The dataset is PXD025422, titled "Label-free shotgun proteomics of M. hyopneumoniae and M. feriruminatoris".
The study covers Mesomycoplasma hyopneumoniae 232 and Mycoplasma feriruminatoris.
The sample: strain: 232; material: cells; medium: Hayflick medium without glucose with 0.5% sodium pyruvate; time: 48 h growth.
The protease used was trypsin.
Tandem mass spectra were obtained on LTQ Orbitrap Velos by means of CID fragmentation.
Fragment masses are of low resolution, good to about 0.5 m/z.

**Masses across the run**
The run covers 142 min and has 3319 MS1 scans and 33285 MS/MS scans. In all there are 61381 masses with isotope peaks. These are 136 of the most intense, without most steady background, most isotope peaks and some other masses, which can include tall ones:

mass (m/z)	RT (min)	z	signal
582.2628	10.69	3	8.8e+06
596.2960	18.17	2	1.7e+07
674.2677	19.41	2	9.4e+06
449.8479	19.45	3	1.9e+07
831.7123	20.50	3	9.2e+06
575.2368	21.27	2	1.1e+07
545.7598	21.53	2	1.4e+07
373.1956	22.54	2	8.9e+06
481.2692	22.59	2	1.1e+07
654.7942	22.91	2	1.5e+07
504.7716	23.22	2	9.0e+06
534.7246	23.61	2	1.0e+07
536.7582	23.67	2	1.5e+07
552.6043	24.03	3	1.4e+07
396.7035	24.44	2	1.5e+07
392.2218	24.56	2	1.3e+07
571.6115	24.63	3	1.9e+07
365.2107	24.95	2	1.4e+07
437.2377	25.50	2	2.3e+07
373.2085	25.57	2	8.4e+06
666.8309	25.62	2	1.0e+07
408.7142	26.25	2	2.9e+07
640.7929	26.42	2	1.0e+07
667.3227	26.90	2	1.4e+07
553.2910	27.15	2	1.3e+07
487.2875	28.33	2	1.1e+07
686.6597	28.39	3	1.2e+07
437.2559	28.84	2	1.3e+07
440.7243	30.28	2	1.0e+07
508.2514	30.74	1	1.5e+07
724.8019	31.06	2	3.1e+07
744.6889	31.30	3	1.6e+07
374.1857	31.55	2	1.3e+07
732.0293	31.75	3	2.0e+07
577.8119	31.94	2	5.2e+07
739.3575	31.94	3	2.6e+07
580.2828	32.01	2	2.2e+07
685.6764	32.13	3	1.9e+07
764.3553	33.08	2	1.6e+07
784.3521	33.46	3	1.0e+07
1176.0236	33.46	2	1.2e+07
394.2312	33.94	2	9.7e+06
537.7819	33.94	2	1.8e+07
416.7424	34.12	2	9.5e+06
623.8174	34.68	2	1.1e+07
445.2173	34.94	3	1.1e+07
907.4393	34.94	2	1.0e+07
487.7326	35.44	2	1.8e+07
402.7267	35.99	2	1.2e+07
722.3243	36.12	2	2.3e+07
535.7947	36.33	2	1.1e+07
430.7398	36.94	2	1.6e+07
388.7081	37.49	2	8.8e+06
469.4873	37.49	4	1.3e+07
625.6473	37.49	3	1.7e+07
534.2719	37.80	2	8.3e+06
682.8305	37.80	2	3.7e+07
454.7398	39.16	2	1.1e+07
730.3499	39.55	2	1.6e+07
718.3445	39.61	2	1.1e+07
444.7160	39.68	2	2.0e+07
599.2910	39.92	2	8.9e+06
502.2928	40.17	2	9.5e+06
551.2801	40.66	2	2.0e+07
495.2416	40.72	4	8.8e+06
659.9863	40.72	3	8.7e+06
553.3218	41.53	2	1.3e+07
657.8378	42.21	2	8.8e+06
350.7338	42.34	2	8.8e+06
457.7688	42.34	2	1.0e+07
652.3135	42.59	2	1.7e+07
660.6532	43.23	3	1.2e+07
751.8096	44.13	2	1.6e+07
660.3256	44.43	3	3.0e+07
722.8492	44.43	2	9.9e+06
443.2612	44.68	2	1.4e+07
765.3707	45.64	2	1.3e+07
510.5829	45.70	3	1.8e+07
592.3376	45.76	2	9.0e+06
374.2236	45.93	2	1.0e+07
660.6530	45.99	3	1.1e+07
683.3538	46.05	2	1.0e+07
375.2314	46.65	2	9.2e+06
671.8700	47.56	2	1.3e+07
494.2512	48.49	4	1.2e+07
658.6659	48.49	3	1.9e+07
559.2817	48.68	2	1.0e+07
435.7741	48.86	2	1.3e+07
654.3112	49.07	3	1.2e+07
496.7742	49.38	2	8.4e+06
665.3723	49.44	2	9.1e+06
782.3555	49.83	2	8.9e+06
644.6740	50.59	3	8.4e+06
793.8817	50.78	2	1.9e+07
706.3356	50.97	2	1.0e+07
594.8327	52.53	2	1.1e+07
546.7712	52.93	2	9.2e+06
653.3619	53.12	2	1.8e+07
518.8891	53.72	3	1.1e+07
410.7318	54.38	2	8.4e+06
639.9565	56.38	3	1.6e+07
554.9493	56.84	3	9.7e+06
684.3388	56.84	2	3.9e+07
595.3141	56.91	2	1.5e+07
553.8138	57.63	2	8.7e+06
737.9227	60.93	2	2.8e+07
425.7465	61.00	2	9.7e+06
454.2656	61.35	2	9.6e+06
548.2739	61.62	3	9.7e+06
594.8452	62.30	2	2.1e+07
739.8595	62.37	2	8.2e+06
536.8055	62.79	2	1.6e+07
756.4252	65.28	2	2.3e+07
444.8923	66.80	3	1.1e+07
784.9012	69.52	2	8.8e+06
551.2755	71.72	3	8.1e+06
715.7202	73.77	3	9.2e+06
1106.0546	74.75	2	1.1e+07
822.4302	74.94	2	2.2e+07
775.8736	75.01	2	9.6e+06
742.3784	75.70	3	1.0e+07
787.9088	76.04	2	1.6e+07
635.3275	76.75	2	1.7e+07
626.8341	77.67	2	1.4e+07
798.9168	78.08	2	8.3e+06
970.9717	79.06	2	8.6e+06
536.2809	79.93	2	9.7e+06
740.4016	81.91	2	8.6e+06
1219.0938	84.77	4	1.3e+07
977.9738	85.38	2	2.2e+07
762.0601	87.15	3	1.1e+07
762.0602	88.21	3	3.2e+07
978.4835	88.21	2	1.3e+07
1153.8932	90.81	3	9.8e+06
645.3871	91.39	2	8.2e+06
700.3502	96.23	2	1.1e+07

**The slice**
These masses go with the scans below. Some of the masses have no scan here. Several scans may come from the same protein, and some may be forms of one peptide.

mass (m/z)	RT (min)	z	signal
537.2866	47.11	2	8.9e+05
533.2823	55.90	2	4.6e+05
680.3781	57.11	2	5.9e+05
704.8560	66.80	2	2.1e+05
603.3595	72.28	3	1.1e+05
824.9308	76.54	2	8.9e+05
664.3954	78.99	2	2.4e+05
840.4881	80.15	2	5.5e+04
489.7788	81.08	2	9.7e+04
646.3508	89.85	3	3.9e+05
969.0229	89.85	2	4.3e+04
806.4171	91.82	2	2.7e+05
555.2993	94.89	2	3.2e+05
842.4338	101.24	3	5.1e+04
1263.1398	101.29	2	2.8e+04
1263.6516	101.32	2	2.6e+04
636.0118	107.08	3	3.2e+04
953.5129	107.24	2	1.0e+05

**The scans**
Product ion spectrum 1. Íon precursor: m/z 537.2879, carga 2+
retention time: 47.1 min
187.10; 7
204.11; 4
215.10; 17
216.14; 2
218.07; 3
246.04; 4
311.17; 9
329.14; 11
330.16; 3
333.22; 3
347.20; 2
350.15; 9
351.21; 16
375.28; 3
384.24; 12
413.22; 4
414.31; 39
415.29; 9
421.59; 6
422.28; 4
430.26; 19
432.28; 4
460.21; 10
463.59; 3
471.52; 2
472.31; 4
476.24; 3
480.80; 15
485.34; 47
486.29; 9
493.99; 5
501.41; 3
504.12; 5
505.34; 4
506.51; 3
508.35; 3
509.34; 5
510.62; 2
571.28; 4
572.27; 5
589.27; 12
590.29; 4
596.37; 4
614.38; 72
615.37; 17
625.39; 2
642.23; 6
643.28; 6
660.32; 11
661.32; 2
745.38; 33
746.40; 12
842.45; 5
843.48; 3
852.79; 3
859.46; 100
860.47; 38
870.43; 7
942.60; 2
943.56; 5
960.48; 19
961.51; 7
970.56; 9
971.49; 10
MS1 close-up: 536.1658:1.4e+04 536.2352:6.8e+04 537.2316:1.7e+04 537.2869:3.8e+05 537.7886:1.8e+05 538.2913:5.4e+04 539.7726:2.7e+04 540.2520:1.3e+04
Candidate peptides:
1. ITNMEAPLGK - almost certain
Protein: Pyrimidine-nucleoside phosphorylase (deoA, Q601A4, Mesomycoplasma hyopneumoniae)
Peak annotations: 204.11 y2+ | 215.10 b2+ | 311.17 b3-H2O+ | 329.14 b3+ | 414.31 y4+ | 415.29 y4+ isotope | 430.26 y8++ | 432.28 a4+ | 460.21 b4+ | 480.80 y9++ | 485.34 y5+ | 486.29 y5+ isotope | 571.28 b5-H2O+ | 572.27 b5-NH3+ | 589.27 b5+ | 590.29 b5+ isotope | 596.37 y6-H2O+ | 614.38 y6+ | 615.37 y6+ isotope | 642.23 b6-H2O+ | 643.28 b6-NH3+ | 660.32 b6+ | 661.32 b6+ isotope | 745.38 y7+ | 746.40 y7+ isotope | 859.46 y8+ | 860.47 y8+ isotope | 870.43 b8+ | 943.56 y9-NH3+ | 960.48 y9+ | 961.51 y9+ isotope

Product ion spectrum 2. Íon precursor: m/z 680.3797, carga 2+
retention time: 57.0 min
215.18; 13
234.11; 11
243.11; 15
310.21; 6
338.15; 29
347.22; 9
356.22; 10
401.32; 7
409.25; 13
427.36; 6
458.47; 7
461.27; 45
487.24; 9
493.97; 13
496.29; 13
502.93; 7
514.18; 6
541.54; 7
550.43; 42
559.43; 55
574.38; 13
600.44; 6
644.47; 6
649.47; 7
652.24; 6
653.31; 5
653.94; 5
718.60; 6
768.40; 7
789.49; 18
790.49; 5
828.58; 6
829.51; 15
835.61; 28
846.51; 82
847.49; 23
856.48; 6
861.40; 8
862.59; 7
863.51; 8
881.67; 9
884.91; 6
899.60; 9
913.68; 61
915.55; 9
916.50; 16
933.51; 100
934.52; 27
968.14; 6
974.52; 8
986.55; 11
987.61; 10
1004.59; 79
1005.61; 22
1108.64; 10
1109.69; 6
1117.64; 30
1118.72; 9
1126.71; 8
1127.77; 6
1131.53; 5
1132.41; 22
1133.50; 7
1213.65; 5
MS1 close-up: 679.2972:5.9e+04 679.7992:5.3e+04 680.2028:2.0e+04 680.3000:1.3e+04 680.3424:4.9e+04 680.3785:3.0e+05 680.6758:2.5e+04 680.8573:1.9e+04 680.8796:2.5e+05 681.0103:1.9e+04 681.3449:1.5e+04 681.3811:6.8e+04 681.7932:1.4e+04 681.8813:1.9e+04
Candidate peptides:
1. EIIASGNTINLSK - almost certain
Protein: Pyrimidine-nucleoside phosphorylase (deoA, Q601A4, Mesomycoplasma hyopneumoniae)
Peak annotations: 215.18 a2+ | 234.11 y2+ | 243.11 b2+ | 338.15 b3-H2O+ or y6++ | 347.22 y3+ | 356.22 b3+ | 409.25 b4-H2O+ | 427.36 b4+ | 461.27 y4+ | 493.97 y10-H2O++ | 496.29 b5-H2O+ | 502.93 y10++ | 514.18 b5+ | 550.43 y11-H2O++ | 559.43 y11++ | 574.38 y5+ | 768.40 b8-H2O+ | 789.49 y7+ | 790.49 y7+ isotope | 828.58 y8-H2O+ | 829.51 y8-NH3+ | 846.51 y8+ | 847.49 y8+ isotope | 899.60 b9+ | 915.55 y9-H2O+ | 916.50 y9-NH3+ | 933.51 y9+ | 934.52 y9+ isotope | 986.55 y10-H2O+ | 1004.59 y10+ | 1005.61 y10+ isotope | 1108.64 b11-H2O+ | 1117.64 y11+ | 1118.72 y11+ isotope | 1126.71 b11+ | 1127.77 b11+ isotope

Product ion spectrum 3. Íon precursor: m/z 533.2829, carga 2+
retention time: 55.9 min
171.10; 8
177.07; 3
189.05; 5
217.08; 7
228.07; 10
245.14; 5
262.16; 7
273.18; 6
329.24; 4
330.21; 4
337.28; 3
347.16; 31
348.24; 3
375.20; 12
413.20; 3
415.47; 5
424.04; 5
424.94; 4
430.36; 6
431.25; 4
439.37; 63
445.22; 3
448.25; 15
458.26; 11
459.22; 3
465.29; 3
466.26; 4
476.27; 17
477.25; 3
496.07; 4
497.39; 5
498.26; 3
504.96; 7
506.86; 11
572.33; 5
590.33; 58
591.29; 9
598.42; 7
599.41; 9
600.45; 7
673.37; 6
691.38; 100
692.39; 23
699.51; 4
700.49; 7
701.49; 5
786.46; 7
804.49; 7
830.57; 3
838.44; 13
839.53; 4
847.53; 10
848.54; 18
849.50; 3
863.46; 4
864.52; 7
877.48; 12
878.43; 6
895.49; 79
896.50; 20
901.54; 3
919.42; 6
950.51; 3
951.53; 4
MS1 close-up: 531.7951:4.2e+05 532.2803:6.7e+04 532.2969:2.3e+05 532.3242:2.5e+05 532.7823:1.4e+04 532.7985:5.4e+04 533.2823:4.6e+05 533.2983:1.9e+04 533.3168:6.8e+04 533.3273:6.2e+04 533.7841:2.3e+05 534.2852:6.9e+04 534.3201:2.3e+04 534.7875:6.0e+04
Candidate peptides:
1. GLGFTGGTIDK - almost certain
Protein: Pyrimidine-nucleoside phosphorylase (deoA, Q601A4, Mesomycoplasma hyopneumoniae)
Peak annotations: 171.10 b2+ | 228.07 b3+ | 245.14 y2-NH3+ | 262.16 y2+ | 347.16 a4+ | 375.20 y3+ or b4+ | 439.37 y9-H2O++ | 448.25 y9++ or a5+ | 458.26 b5-H2O+ or y4-H2O+ | 476.27 y4+ or b5+ | 590.33 y6+ | 591.29 y6+ isotope | 691.38 y7+ | 692.39 y7+ isotope | 786.46 b9-H2O+ | 804.49 b9+ | 838.44 y8+ | 839.53 y8+ isotope | 877.48 y9-H2O+ | 895.49 y9+ | 896.50 y9+ isotope | 901.54 b10-H2O+ | 919.42 b10+

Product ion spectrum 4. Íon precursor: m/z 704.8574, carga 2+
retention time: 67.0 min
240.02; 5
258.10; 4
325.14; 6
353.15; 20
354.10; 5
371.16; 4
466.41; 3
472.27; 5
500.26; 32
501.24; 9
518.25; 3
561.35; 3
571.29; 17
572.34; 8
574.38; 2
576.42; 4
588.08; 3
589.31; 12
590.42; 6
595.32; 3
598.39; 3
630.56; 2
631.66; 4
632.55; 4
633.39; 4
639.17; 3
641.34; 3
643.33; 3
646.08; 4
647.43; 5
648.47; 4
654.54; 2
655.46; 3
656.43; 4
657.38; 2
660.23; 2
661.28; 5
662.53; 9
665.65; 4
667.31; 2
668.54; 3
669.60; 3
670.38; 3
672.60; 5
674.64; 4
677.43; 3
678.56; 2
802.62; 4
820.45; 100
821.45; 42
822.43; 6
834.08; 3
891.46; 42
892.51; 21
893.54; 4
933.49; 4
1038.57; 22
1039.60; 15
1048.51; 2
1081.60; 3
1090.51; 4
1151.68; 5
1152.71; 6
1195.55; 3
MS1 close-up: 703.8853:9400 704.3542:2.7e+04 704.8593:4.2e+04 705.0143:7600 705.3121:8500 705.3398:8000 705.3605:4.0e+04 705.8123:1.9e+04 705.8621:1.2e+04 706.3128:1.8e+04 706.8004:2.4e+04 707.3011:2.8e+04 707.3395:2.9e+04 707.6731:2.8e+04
Candidate peptides:
1. EQIFAPQN(deam)GYIK - highly likely
Protein: Pyrimidine-nucleoside phosphorylase (deoA, Q601A4, Mesomycoplasma hyopneumoniae)
Peak annotations: 258.10 b2+ | 353.15 b3-H2O+ | 371.16 b3+ | 500.26 b4-H2O+ | 518.25 b4+ | 561.35 a5+ | 571.29 b5-H2O+ | 576.42 y10++ | 589.31 b5+ | 590.42 b5+ isotope | 595.32 y5+ | 820.45 y7+ | 821.45 y7+ isotope | 891.46 y8+ | 892.51 y8+ isotope | 1038.57 y9+ | 1039.60 y9+ isotope | 1151.68 y10+

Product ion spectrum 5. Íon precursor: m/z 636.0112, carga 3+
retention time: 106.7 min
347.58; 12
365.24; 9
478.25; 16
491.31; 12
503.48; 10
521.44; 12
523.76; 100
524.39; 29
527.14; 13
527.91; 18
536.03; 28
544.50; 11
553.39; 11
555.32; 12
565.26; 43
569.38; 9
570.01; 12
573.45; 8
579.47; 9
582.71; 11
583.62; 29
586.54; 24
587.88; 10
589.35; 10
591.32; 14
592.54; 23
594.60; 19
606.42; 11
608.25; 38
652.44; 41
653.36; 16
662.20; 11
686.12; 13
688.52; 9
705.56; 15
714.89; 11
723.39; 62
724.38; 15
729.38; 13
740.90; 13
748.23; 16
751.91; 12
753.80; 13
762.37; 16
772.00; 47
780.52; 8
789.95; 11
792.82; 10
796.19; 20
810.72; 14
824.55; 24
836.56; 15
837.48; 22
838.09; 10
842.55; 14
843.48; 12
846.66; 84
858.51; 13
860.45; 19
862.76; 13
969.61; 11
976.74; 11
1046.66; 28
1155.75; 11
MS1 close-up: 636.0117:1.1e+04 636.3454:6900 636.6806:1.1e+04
Candidate peptides:
1. DVTGTVSSIPLIASSIMSK - almost certain
Protein: Pyrimidine-nucleoside phosphorylase (deoA, Q601A4, Mesomycoplasma hyopneumoniae)
Peak annotations: 365.24 y3+ | 478.25 y4+ | 523.76 y10++ | 536.03 b11++ | 555.32 b6-H2O+ | 565.26 y5+ | 592.54 b12++ | 652.44 y6+ | 653.36 y6+ isotope | 714.89 b15++ | 723.39 y7+ | 724.38 y7+ isotope | 729.38 b8-H2O+ | 796.19 y16++ | 836.56 y8+ | 846.66 y17++ | 860.45 b9+ | 1046.66 y10+

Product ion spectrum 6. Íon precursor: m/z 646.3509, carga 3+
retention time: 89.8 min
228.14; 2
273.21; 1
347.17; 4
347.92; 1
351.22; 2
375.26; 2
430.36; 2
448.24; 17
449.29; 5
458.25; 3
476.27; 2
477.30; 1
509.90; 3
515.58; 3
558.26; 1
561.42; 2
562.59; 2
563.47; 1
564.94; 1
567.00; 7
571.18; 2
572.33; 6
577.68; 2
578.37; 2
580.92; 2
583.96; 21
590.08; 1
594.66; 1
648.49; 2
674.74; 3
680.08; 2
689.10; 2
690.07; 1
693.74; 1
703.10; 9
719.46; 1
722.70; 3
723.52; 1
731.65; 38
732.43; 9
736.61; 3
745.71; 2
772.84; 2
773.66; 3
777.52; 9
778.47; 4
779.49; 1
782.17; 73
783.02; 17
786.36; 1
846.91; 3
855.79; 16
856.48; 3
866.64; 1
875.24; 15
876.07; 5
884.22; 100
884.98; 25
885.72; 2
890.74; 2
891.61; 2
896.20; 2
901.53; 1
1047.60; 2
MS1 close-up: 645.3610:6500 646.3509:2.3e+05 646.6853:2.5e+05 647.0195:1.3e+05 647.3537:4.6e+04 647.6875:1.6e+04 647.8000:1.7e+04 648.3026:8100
Candidate peptides:
1. GLGFTGGTIDKLESIPGFK - almost certain
Protein: Pyrimidine-nucleoside phosphorylase (deoA, Q601A4, Mesomycoplasma hyopneumoniae)
Peak annotations: 347.17 a4+ | 448.24 y4+ | 449.29 y4+ isotope | 458.25 b5-H2O+ | 509.90 y9++ | 561.42 y5+ | 648.49 y6+ | 689.10 b14++ | 703.10 y13++ | 731.65 y14++ | 777.52 y7+ | 778.47 y7+ isotope | 782.17 y15++ | 855.79 y16++ | 875.24 y17-H2O++ | 884.22 y17++

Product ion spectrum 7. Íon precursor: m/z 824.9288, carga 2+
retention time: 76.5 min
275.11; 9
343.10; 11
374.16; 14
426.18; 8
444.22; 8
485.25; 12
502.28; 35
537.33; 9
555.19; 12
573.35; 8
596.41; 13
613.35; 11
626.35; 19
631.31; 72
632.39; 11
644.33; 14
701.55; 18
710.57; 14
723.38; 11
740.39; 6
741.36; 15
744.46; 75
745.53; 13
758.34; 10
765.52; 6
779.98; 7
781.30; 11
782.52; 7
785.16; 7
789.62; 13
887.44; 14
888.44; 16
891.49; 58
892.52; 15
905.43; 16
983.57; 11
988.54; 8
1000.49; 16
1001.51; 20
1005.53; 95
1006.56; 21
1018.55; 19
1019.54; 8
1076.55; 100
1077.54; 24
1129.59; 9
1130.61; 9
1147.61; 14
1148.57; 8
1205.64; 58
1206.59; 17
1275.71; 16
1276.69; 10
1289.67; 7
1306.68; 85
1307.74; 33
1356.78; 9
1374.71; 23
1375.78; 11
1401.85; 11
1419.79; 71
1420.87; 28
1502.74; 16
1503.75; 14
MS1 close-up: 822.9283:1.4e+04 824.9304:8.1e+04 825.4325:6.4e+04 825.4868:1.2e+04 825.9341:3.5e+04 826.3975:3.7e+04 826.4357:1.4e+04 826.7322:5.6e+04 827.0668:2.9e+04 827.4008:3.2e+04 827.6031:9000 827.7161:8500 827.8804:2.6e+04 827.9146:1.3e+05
Candidate peptides:
1. TQLTEANFLEQVQK - almost certain
Protein: Pyrimidine-nucleoside phosphorylase (deoA, Q601A4, Mesomycoplasma hyopneumoniae)
Peak annotations: 275.11 y2+ | 343.10 b3+ | 374.16 y3+ | 426.18 b4-H2O+ | 444.22 b4+ | 485.25 y4-NH3+ | 502.28 y4+ | 573.35 b5+ | 613.35 y5-H2O+ | 626.35 b6-H2O+ | 631.31 y5+ | 632.39 y5+ isotope | 644.33 b6+ | 701.55 y12-H2O++ | 710.57 y12++ | 740.39 b7-H2O+ | 741.36 b7-NH3+ | 744.46 y6+ | 745.53 y6+ isotope | 758.34 b7+ | 765.52 y13-H2O++ | 887.44 b8-H2O+ | 888.44 b8-NH3+ | 891.49 y7+ | 892.52 y7+ isotope | 905.43 b8+ | 988.54 y8-NH3+ | 1000.49 b9-H2O+ | 1001.51 b9-NH3+ | 1005.53 y8+ | 1006.56 y8+ isotope | 1018.55 b9+ | 1019.54 b9+ isotope | 1076.55 y9+ | 1077.54 y9+ isotope | 1129.59 b10-H2O+ | 1130.61 b10-NH3+ | 1147.61 b10+ | 1148.57 b10+ isotope | 1205.64 y10+ | 1206.59 y10+ isotope | 1275.71 b11+ | 1276.69 b11+ isotope | 1289.67 y11-NH3+ | 1306.68 y11+ | 1307.74 y11+ isotope | 1356.78 b12-H2O+ | 1374.71 b12+ | 1375.78 b12+ isotope | 1419.79 y12+ | 1420.87 y12+ isotope | 1502.74 b13+ | 1503.75 b13+ isotope

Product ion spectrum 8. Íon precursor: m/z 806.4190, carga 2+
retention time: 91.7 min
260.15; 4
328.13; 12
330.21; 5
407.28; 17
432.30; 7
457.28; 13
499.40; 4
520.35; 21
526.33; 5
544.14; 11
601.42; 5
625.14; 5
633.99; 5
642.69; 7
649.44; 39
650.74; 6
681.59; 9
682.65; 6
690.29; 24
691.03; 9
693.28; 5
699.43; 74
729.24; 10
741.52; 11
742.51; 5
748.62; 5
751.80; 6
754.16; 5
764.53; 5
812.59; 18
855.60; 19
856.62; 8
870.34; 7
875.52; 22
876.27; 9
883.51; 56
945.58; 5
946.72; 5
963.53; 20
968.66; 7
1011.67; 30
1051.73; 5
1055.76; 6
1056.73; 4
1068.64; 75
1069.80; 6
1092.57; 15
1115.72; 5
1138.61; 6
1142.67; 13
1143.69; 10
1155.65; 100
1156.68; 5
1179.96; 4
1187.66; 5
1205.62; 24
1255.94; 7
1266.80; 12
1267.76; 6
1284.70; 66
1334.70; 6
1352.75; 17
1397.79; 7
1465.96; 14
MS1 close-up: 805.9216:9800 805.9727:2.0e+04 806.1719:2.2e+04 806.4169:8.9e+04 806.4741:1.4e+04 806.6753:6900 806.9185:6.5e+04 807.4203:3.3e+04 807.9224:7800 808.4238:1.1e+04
Candidate peptides:
1. DVIESGQAYELFLK - almost certain
Protein: Pyrimidine-nucleoside phosphorylase (deoA, Q601A4, Mesomycoplasma hyopneumoniae)
Peak annotations: 260.15 y2+ | 328.13 b3+ | 407.28 y3+ | 457.28 b4+ | 520.35 y4+ | 526.33 b5-H2O+ | 544.14 b5+ | 601.42 b6+ | 649.44 y5+ | 699.43 y12++ | 729.24 b7+ | 812.59 y6+ | 883.51 y7+ | 945.58 b9-H2O+ | 963.53 b9+ | 1011.67 y8+ | 1068.64 y9+ | 1069.80 y9+ isotope | 1092.57 b10+ | 1138.61 y10-NH3+ | 1155.65 y10+ | 1156.68 y10+ isotope | 1187.66 b11-H2O+ | 1205.62 b11+ | 1284.70 y11+ | 1334.70 b12-H2O+ | 1352.75 b12+ | 1397.79 y12+ | 1465.96 b13+

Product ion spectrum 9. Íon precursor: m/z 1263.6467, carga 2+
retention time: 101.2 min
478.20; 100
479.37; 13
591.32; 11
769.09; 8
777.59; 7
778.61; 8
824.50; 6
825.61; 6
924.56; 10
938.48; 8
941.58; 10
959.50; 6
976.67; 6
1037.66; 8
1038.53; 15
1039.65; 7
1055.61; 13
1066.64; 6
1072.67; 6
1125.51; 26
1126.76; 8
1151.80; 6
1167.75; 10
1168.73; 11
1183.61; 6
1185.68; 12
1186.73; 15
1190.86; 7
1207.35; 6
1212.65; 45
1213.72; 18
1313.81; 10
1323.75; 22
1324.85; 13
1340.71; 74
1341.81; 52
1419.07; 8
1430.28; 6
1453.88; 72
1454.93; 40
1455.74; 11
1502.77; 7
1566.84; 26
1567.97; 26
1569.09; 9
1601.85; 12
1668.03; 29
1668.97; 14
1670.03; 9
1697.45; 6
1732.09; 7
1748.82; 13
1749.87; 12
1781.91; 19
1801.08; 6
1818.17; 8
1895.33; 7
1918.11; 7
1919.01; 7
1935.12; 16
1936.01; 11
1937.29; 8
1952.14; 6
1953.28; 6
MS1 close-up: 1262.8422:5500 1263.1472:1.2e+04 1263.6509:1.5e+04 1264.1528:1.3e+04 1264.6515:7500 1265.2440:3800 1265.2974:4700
Candidate peptides:
1. MVSAQGGNLTLIQSSNFWIPAYK isolated at M+1 - almost certain
Protein: Pyrimidine-nucleoside phosphorylase (deoA, Q601A4, Mesomycoplasma hyopneumoniae)
Peak annotations: 478.20 y4+ | 479.37 y4+ isotope | 591.32 y5+ | 777.59 y6+ | 924.56 y7+ | 941.58 b10-H2O+ | 959.50 b10+ | 976.67 y17++ | 1038.53 y8+ | 1039.65 y8+ isotope | 1055.61 b11-NH3+ | 1072.67 b11+ | 1125.51 y9+ | 1167.75 b12-H2O+ | 1168.73 b12-NH3+ | 1185.68 b12+ | 1212.65 y10+ | 1213.72 y10+ isotope | 1313.81 b13+ | 1323.75 y11-NH3+ | 1324.85 y11-NH3+ isotope | 1340.71 y11+ | 1341.81 y11+ isotope | 1453.88 y12+ | 1454.93 y12+ isotope | 1566.84 y13+ | 1567.97 y13+ isotope | 1601.85 b16+ | 1668.03 y14+ | 1668.97 y14+ isotope | 1748.82 b17+ | 1749.87 b17+ isotope | 1918.11 b18-NH3+ | 1919.01 b18-NH3+ isotope | 1935.12 b18+ or y17-NH3+ | 1952.14 y17+ | 1953.28 y17+ isotope

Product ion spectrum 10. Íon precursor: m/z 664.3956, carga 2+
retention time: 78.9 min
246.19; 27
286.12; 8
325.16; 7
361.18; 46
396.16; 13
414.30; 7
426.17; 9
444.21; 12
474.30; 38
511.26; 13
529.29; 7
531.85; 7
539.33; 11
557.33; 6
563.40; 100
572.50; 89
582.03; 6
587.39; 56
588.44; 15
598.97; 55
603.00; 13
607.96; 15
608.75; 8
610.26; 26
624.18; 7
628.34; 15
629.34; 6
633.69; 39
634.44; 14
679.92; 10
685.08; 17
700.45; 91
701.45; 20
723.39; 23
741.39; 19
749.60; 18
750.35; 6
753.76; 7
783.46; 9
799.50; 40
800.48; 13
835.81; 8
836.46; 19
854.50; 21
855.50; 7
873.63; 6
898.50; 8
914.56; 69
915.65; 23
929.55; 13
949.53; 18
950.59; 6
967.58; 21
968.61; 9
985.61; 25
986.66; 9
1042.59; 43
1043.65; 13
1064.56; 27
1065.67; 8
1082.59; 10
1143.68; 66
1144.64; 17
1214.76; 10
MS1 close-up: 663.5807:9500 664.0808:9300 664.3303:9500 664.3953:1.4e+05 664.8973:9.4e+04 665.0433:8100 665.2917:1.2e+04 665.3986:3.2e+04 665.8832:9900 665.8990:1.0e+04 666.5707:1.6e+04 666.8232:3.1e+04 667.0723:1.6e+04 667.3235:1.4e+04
Candidate peptides:
1. IATGADVILIDVK - almost certain
Protein: Pyrimidine-nucleoside phosphorylase (deoA, Q601A4, Mesomycoplasma hyopneumoniae)
Peak annotations: 246.19 y2+ | 286.12 b3+ | 325.16 b4-H2O+ | 361.18 y3+ | 396.16 b5-H2O+ | 414.30 b5+ | 474.30 y4+ | 511.26 b6-H2O+ | 529.29 b6+ | 572.50 y11++ | 587.39 y5+ | 588.44 y5+ isotope | 598.97 y12-H2O++ | 607.96 y12++ | 610.26 b7-H2O+ | 628.34 b7+ | 629.34 b7+ isotope | 700.45 y6+ | 701.45 y6+ isotope | 723.39 b8-H2O+ | 741.39 b8+ | 799.50 y7+ | 800.48 y7+ isotope | 836.46 b9-H2O+ | 854.50 b9+ | 855.50 b9+ isotope | 914.56 y8+ | 915.65 y8+ isotope | 949.53 b10-H2O+ | 967.58 b10+ | 985.61 y9+ | 986.66 y9+ isotope | 1042.59 y10+ | 1043.65 y10+ isotope | 1064.56 b11-H2O+ | 1065.67 b11-H2O+ isotope | 1082.59 b11+ | 1143.68 y11+ | 1144.64 y11+ isotope | 1214.76 y12+

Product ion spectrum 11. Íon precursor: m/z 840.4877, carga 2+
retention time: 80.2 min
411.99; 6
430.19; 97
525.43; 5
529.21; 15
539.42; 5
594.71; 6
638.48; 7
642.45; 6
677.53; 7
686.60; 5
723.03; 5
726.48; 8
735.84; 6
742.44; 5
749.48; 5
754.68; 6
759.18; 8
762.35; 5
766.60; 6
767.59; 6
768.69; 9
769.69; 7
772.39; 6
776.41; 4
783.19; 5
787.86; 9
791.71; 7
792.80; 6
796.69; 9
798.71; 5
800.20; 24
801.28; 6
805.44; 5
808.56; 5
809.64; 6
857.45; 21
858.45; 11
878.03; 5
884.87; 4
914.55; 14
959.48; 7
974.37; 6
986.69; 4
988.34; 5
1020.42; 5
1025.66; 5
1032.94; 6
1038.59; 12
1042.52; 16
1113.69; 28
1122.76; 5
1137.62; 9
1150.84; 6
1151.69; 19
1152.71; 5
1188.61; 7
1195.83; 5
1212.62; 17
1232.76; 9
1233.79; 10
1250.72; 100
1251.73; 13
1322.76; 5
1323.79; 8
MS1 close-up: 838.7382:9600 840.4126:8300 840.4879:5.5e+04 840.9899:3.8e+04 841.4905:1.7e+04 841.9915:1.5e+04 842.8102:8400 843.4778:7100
Candidate peptides:
1. IGLAIVAQSNALVPADK - highly likely
Protein: Pyrimidine-nucleoside phosphorylase (deoA, Q601A4, Mesomycoplasma hyopneumoniae)
Peak annotations: 430.19 y4+ | 529.21 y5+ | 539.42 a6+ | 638.48 b7+ | 642.45 y6+ | 749.48 b8-NH3+ | 766.60 b8+ | 914.55 y9+ | 1038.59 b11+ | 1042.52 y10+ | 1113.69 y11+ | 1151.69 b12+ | 1152.71 b12+ isotope | 1212.62 y12+ | 1232.76 b13-H2O+ | 1233.79 b13-NH3+ | 1250.72 b13+ | 1251.73 b13+ isotope

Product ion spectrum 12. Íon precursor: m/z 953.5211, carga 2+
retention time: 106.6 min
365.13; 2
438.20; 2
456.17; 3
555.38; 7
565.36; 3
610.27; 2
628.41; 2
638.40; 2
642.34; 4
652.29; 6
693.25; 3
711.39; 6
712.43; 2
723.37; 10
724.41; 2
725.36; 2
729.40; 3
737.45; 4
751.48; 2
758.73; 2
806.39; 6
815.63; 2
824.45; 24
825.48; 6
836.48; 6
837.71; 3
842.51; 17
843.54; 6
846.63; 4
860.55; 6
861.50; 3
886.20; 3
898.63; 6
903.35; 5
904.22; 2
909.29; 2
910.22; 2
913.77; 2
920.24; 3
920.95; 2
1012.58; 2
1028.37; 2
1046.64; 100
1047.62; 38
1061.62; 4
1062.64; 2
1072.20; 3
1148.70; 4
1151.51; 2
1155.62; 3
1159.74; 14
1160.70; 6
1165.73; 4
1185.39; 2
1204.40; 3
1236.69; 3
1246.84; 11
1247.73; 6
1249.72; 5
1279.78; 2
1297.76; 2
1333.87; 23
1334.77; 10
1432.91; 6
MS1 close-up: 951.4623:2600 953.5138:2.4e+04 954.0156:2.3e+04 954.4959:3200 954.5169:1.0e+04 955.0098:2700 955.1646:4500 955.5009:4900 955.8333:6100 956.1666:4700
Same neutral mass as scan 5, at another charge and at about the same time. Shared peaks include scan 5's b9+, y3+, y5+, y6+, y7+, y8+, y10+ and y17++.
Candidate peptides:
1. DVTGTVSSIPLIASSIMSK - highly likely
Protein: Pyrimidine-nucleoside phosphorylase (deoA, Q601A4, Mesomycoplasma hyopneumoniae)
Peak annotations: 365.13 y3+ | 456.17 b5-H2O+ | 555.38 b6-H2O+ | 565.36 y5+ | 642.34 b7-H2O+ | 652.29 y6+ | 723.37 y7+ | 724.41 y7+ isotope | 729.40 b8-H2O+ | 836.48 y8+ | 842.51 b9-H2O+ | 843.54 b9-H2O+ isotope | 846.63 y17++ | 860.55 b9+ | 861.50 b9+ isotope | 1046.64 y10+ | 1047.62 y10+ isotope | 1159.74 y11+ | 1160.70 y11+ isotope | 1165.73 b12-H2O+ | 1236.69 b13-H2O+ | 1246.84 y12+ | 1247.73 y12+ isotope | 1333.87 y13+ | 1334.77 y13+ isotope | 1432.91 y14+

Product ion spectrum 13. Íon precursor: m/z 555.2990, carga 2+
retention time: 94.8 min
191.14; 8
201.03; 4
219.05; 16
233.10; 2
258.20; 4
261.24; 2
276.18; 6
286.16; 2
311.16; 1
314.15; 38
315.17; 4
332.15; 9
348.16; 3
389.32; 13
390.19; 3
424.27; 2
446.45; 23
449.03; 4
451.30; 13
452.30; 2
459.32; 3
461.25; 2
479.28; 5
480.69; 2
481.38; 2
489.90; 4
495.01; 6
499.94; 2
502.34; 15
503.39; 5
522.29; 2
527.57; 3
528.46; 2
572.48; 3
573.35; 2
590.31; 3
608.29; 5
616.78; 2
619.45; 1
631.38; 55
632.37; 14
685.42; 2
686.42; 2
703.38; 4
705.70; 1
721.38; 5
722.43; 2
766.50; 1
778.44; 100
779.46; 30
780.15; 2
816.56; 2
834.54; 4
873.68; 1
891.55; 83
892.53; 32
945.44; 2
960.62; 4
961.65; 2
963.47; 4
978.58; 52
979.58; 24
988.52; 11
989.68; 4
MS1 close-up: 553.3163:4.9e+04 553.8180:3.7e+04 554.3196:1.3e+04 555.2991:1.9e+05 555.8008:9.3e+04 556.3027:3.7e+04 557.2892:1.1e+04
Candidate peptides:
1. MSLFEIIEK - almost certain
Protein: Pyrimidine-nucleoside phosphorylase (deoA, Q601A4, Mesomycoplasma hyopneumoniae)
Peak annotations: 191.14 a2+ | 201.03 b2-H2O+ | 219.05 b2+ | 258.20 y2-H2O+ | 276.18 y2+ | 314.15 b3-H2O+ | 332.15 b3+ | 389.32 y3+ | 390.19 y3+ isotope | 446.45 y7++ | 451.30 a4+ | 461.25 b4-H2O+ | 479.28 b4+ | 489.90 y8++ | 502.34 y4+ | 503.39 y4+ isotope | 590.31 b5-H2O+ | 608.29 b5+ | 631.38 y5+ | 632.37 y5+ isotope | 703.38 b6-H2O+ | 721.38 b6+ | 722.43 b6+ isotope | 778.44 y6+ | 779.46 y6+ isotope | 816.56 b7-H2O+ | 834.54 b7+ | 891.55 y7+ | 892.53 y7+ isotope | 945.44 b8-H2O+ | 960.62 y8-H2O+ | 961.65 y8-H2O+ isotope | 963.47 b8+ | 978.58 y8+ | 979.58 y8+ isotope

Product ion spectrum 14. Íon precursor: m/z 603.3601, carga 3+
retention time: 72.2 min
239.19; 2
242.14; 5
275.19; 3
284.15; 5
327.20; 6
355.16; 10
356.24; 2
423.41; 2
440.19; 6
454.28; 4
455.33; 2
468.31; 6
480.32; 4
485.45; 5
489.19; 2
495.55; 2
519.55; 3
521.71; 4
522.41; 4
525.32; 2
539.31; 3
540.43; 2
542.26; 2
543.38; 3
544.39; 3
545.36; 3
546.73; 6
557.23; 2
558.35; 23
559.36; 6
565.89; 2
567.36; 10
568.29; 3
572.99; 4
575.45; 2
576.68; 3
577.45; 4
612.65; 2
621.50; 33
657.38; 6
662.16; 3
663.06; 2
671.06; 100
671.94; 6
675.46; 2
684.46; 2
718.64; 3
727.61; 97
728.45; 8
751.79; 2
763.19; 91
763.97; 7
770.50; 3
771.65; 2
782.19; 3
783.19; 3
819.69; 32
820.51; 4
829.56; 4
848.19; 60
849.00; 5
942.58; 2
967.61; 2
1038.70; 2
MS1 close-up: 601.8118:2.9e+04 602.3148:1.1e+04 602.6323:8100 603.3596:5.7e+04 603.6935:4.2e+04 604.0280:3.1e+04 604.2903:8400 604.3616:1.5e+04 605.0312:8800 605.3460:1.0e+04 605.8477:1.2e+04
Relative to scan 11, this peptide measures about 128.10 Da heavier. The peaks in common include that scan's b11+. Shifted by that mass: that scan's y4+ to 558.35 (y5+ here), y5+ to 657.38 (y6+ here), y6+ to 770.50 (y7+ here).
Candidate peptides:
1. IGLAIVAQSNALVPADKK - almost certain
Protein: Pyrimidine-nucleoside phosphorylase (deoA, Q601A4, Mesomycoplasma hyopneumoniae)
Peak annotations: 275.19 y2+ | 284.15 b3+ | 355.16 b4+ | 356.24 b4+ isotope | 468.31 b5+ | 558.35 y5+ | 559.36 y5+ isotope | 567.36 b6+ | 568.29 b6+ isotope | 621.50 y12++ | 657.38 y6+ | 671.06 y13++ | 727.61 y14++ | 763.19 y15++ | 770.50 y7+ | 771.65 y7+ isotope | 819.69 y16++ | 848.19 y17++ | 967.61 b10+ | 1038.70 b11+

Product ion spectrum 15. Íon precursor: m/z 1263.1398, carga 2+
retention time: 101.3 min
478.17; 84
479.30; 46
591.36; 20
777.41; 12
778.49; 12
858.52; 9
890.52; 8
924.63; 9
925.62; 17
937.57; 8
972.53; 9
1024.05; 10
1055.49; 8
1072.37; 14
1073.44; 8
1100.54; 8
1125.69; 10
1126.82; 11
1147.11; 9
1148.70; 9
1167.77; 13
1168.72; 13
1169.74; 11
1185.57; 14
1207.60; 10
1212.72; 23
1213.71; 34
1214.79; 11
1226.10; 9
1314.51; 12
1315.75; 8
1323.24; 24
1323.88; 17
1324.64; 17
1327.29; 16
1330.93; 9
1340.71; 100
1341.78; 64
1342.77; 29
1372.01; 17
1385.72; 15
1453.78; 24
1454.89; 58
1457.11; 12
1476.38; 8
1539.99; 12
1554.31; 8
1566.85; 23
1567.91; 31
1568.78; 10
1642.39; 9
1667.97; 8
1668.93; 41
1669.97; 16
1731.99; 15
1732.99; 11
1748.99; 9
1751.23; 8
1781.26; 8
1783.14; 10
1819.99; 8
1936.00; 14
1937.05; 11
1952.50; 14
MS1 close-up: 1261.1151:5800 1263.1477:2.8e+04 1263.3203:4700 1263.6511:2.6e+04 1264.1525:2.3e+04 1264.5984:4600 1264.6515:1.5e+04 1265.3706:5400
Candidate peptides:
1. MVSAQGGNLTLIQSSNFWIPAYK - highly likely
Protein: Pyrimidine-nucleoside phosphorylase (deoA, Q601A4, Mesomycoplasma hyopneumoniae)
Peak annotations: 478.17 y4+ | 591.36 y5+ | 777.41 y6+ | 858.52 b9+ | 924.63 y7+ | 1055.49 b11-NH3+ | 1125.69 y9+ | 1168.72 b12-NH3+ | 1169.74 b12-NH3+ isotope | 1185.57 b12+ | 1212.72 y10+ | 1340.71 y11+ | 1341.78 y11+ isotope | 1453.78 y12+ | 1566.85 y13+ | 1667.97 y14+ | 1748.99 b17+

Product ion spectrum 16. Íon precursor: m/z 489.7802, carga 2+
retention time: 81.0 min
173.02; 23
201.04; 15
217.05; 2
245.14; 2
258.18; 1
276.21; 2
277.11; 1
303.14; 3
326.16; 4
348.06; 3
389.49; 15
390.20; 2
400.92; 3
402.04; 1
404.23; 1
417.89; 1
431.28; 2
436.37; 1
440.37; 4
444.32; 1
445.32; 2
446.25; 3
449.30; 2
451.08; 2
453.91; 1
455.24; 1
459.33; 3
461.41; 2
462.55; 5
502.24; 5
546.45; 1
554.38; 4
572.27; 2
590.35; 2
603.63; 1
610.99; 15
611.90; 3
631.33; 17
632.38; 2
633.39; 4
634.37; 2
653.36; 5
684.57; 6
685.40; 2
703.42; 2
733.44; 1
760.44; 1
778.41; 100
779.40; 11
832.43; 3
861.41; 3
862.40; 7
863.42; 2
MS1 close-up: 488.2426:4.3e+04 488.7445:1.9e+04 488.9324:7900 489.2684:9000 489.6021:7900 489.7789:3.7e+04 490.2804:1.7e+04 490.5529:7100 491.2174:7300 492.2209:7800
Against scan 13, the neutral mass is about 131.04 Da lighter. Shared peaks include that scan's y4+, y5+, y6+ and y7++. Shifted by that mass: that scan's b3+ to 201.04 (b2+ here), b4+ to 348.06 (b3+ here), b7+ to 703.42 (b6+ here), b8+ to 832.43 (b7+ here).
Candidate peptides:
1. SLFEIIEK - almost certain
Protein: Pyrimidine-nucleoside phosphorylase (deoA, Q601A4, Mesomycoplasma hyopneumoniae)
Peak annotations: 173.02 a2+ | 201.04 b2+ | 348.06 b3+ | 446.25 y7++ | 459.33 b4-H2O+ | 502.24 y4+ | 572.27 b5-H2O+ | 631.33 y5+ | 632.38 y5+ isotope | 703.42 b6+ | 778.41 y6+ | 779.40 y6+ isotope | 832.43 b7+

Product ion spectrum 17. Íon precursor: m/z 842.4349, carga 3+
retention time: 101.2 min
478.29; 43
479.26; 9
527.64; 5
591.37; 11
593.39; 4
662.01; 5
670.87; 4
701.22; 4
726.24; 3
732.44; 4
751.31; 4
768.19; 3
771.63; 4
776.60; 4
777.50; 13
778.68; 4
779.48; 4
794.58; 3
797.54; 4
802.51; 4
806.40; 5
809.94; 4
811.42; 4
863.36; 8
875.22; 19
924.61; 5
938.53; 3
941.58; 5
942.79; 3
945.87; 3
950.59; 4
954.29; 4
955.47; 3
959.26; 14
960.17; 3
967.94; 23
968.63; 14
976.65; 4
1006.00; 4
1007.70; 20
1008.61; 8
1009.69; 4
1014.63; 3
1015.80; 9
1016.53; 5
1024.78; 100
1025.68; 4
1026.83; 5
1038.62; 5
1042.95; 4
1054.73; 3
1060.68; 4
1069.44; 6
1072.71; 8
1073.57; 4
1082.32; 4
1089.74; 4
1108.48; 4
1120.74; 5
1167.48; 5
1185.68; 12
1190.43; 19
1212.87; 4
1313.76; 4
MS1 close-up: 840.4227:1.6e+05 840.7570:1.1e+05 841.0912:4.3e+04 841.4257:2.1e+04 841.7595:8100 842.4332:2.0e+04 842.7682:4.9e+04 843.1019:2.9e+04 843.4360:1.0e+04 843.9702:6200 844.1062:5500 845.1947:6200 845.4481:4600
The same neutral mass as scan 15, in a different charge state and at about the same time. The peaks in common include scan 15's b12+, y4+, y5+, y6+ and y7+.
Candidate peptides:
1. MVSAQGGNLTLIQSSNFWIPAYK - almost certain
Protein: Pyrimidine-nucleoside phosphorylase (deoA, Q601A4, Mesomycoplasma hyopneumoniae)
Peak annotations: 478.29 y4+ | 479.26 y4+ isotope | 591.37 y5+ | 593.39 b12++ | 670.87 y11++ | 777.50 y6+ | 778.68 y6+ isotope | 875.22 b17++ | 924.61 y7+ | 959.26 b18-H2O++ | 976.65 y17++ | 1015.80 b19-H2O++ | 1024.78 b19++ | 1038.62 y8+ | 1072.71 b11+ | 1073.57 b11+ isotope | 1185.68 b12+ | 1190.43 b22++ | 1313.76 b13+

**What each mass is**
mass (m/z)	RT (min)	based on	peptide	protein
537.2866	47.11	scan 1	ITNMEAPLGK	deoA
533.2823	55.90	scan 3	GLGFTGGTIDK	deoA
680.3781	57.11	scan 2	EIIASGNTINLSK	deoA
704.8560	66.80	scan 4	EQIFAPQN(deam)GYIK	deoA
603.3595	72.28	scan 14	IGLAIVAQSNALVPADKK	deoA
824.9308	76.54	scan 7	TQLTEANFLEQVQK	deoA
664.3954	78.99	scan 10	IATGADVILIDVK	deoA
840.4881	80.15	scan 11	IGLAIVAQSNALVPADK	deoA
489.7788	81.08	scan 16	SLFEIIEK	deoA
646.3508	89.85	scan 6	GLGFTGGTIDKLESIPGFK	deoA
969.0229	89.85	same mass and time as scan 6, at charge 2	GLGFTGGTIDKLESIPGFK	deoA
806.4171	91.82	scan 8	DVIESGQAYELFLK	deoA
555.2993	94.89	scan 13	MSLFEIIEK	deoA
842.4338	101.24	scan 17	MVSAQGGNLTLIQSSNFWIPAYK	deoA
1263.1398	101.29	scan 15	MVSAQGGNLTLIQSSNFWIPAYK	deoA
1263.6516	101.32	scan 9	MVSAQGGNLTLIQSSNFWIPAYK isolated at M+1	deoA
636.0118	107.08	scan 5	DVTGTVSSIPLIASSIMSK	deoA
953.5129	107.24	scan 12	DVTGTVSSIPLIASSIMSK	deoA

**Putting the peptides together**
- Scans 1, 2, 3, 4, 5, 6, 7, 8, 9, 10, 11, 12, 13, 14, 15, 16 and 17: 14 peptides of Pyrimidine-nucleoside phosphorylase (deoA, Q601A4, Mesomycoplasma hyopneumoniae). These scans cover residues 1-9, 61-73, 113-163, 169-187, 189-201, 236-245 and 296-344 of its 427 residues.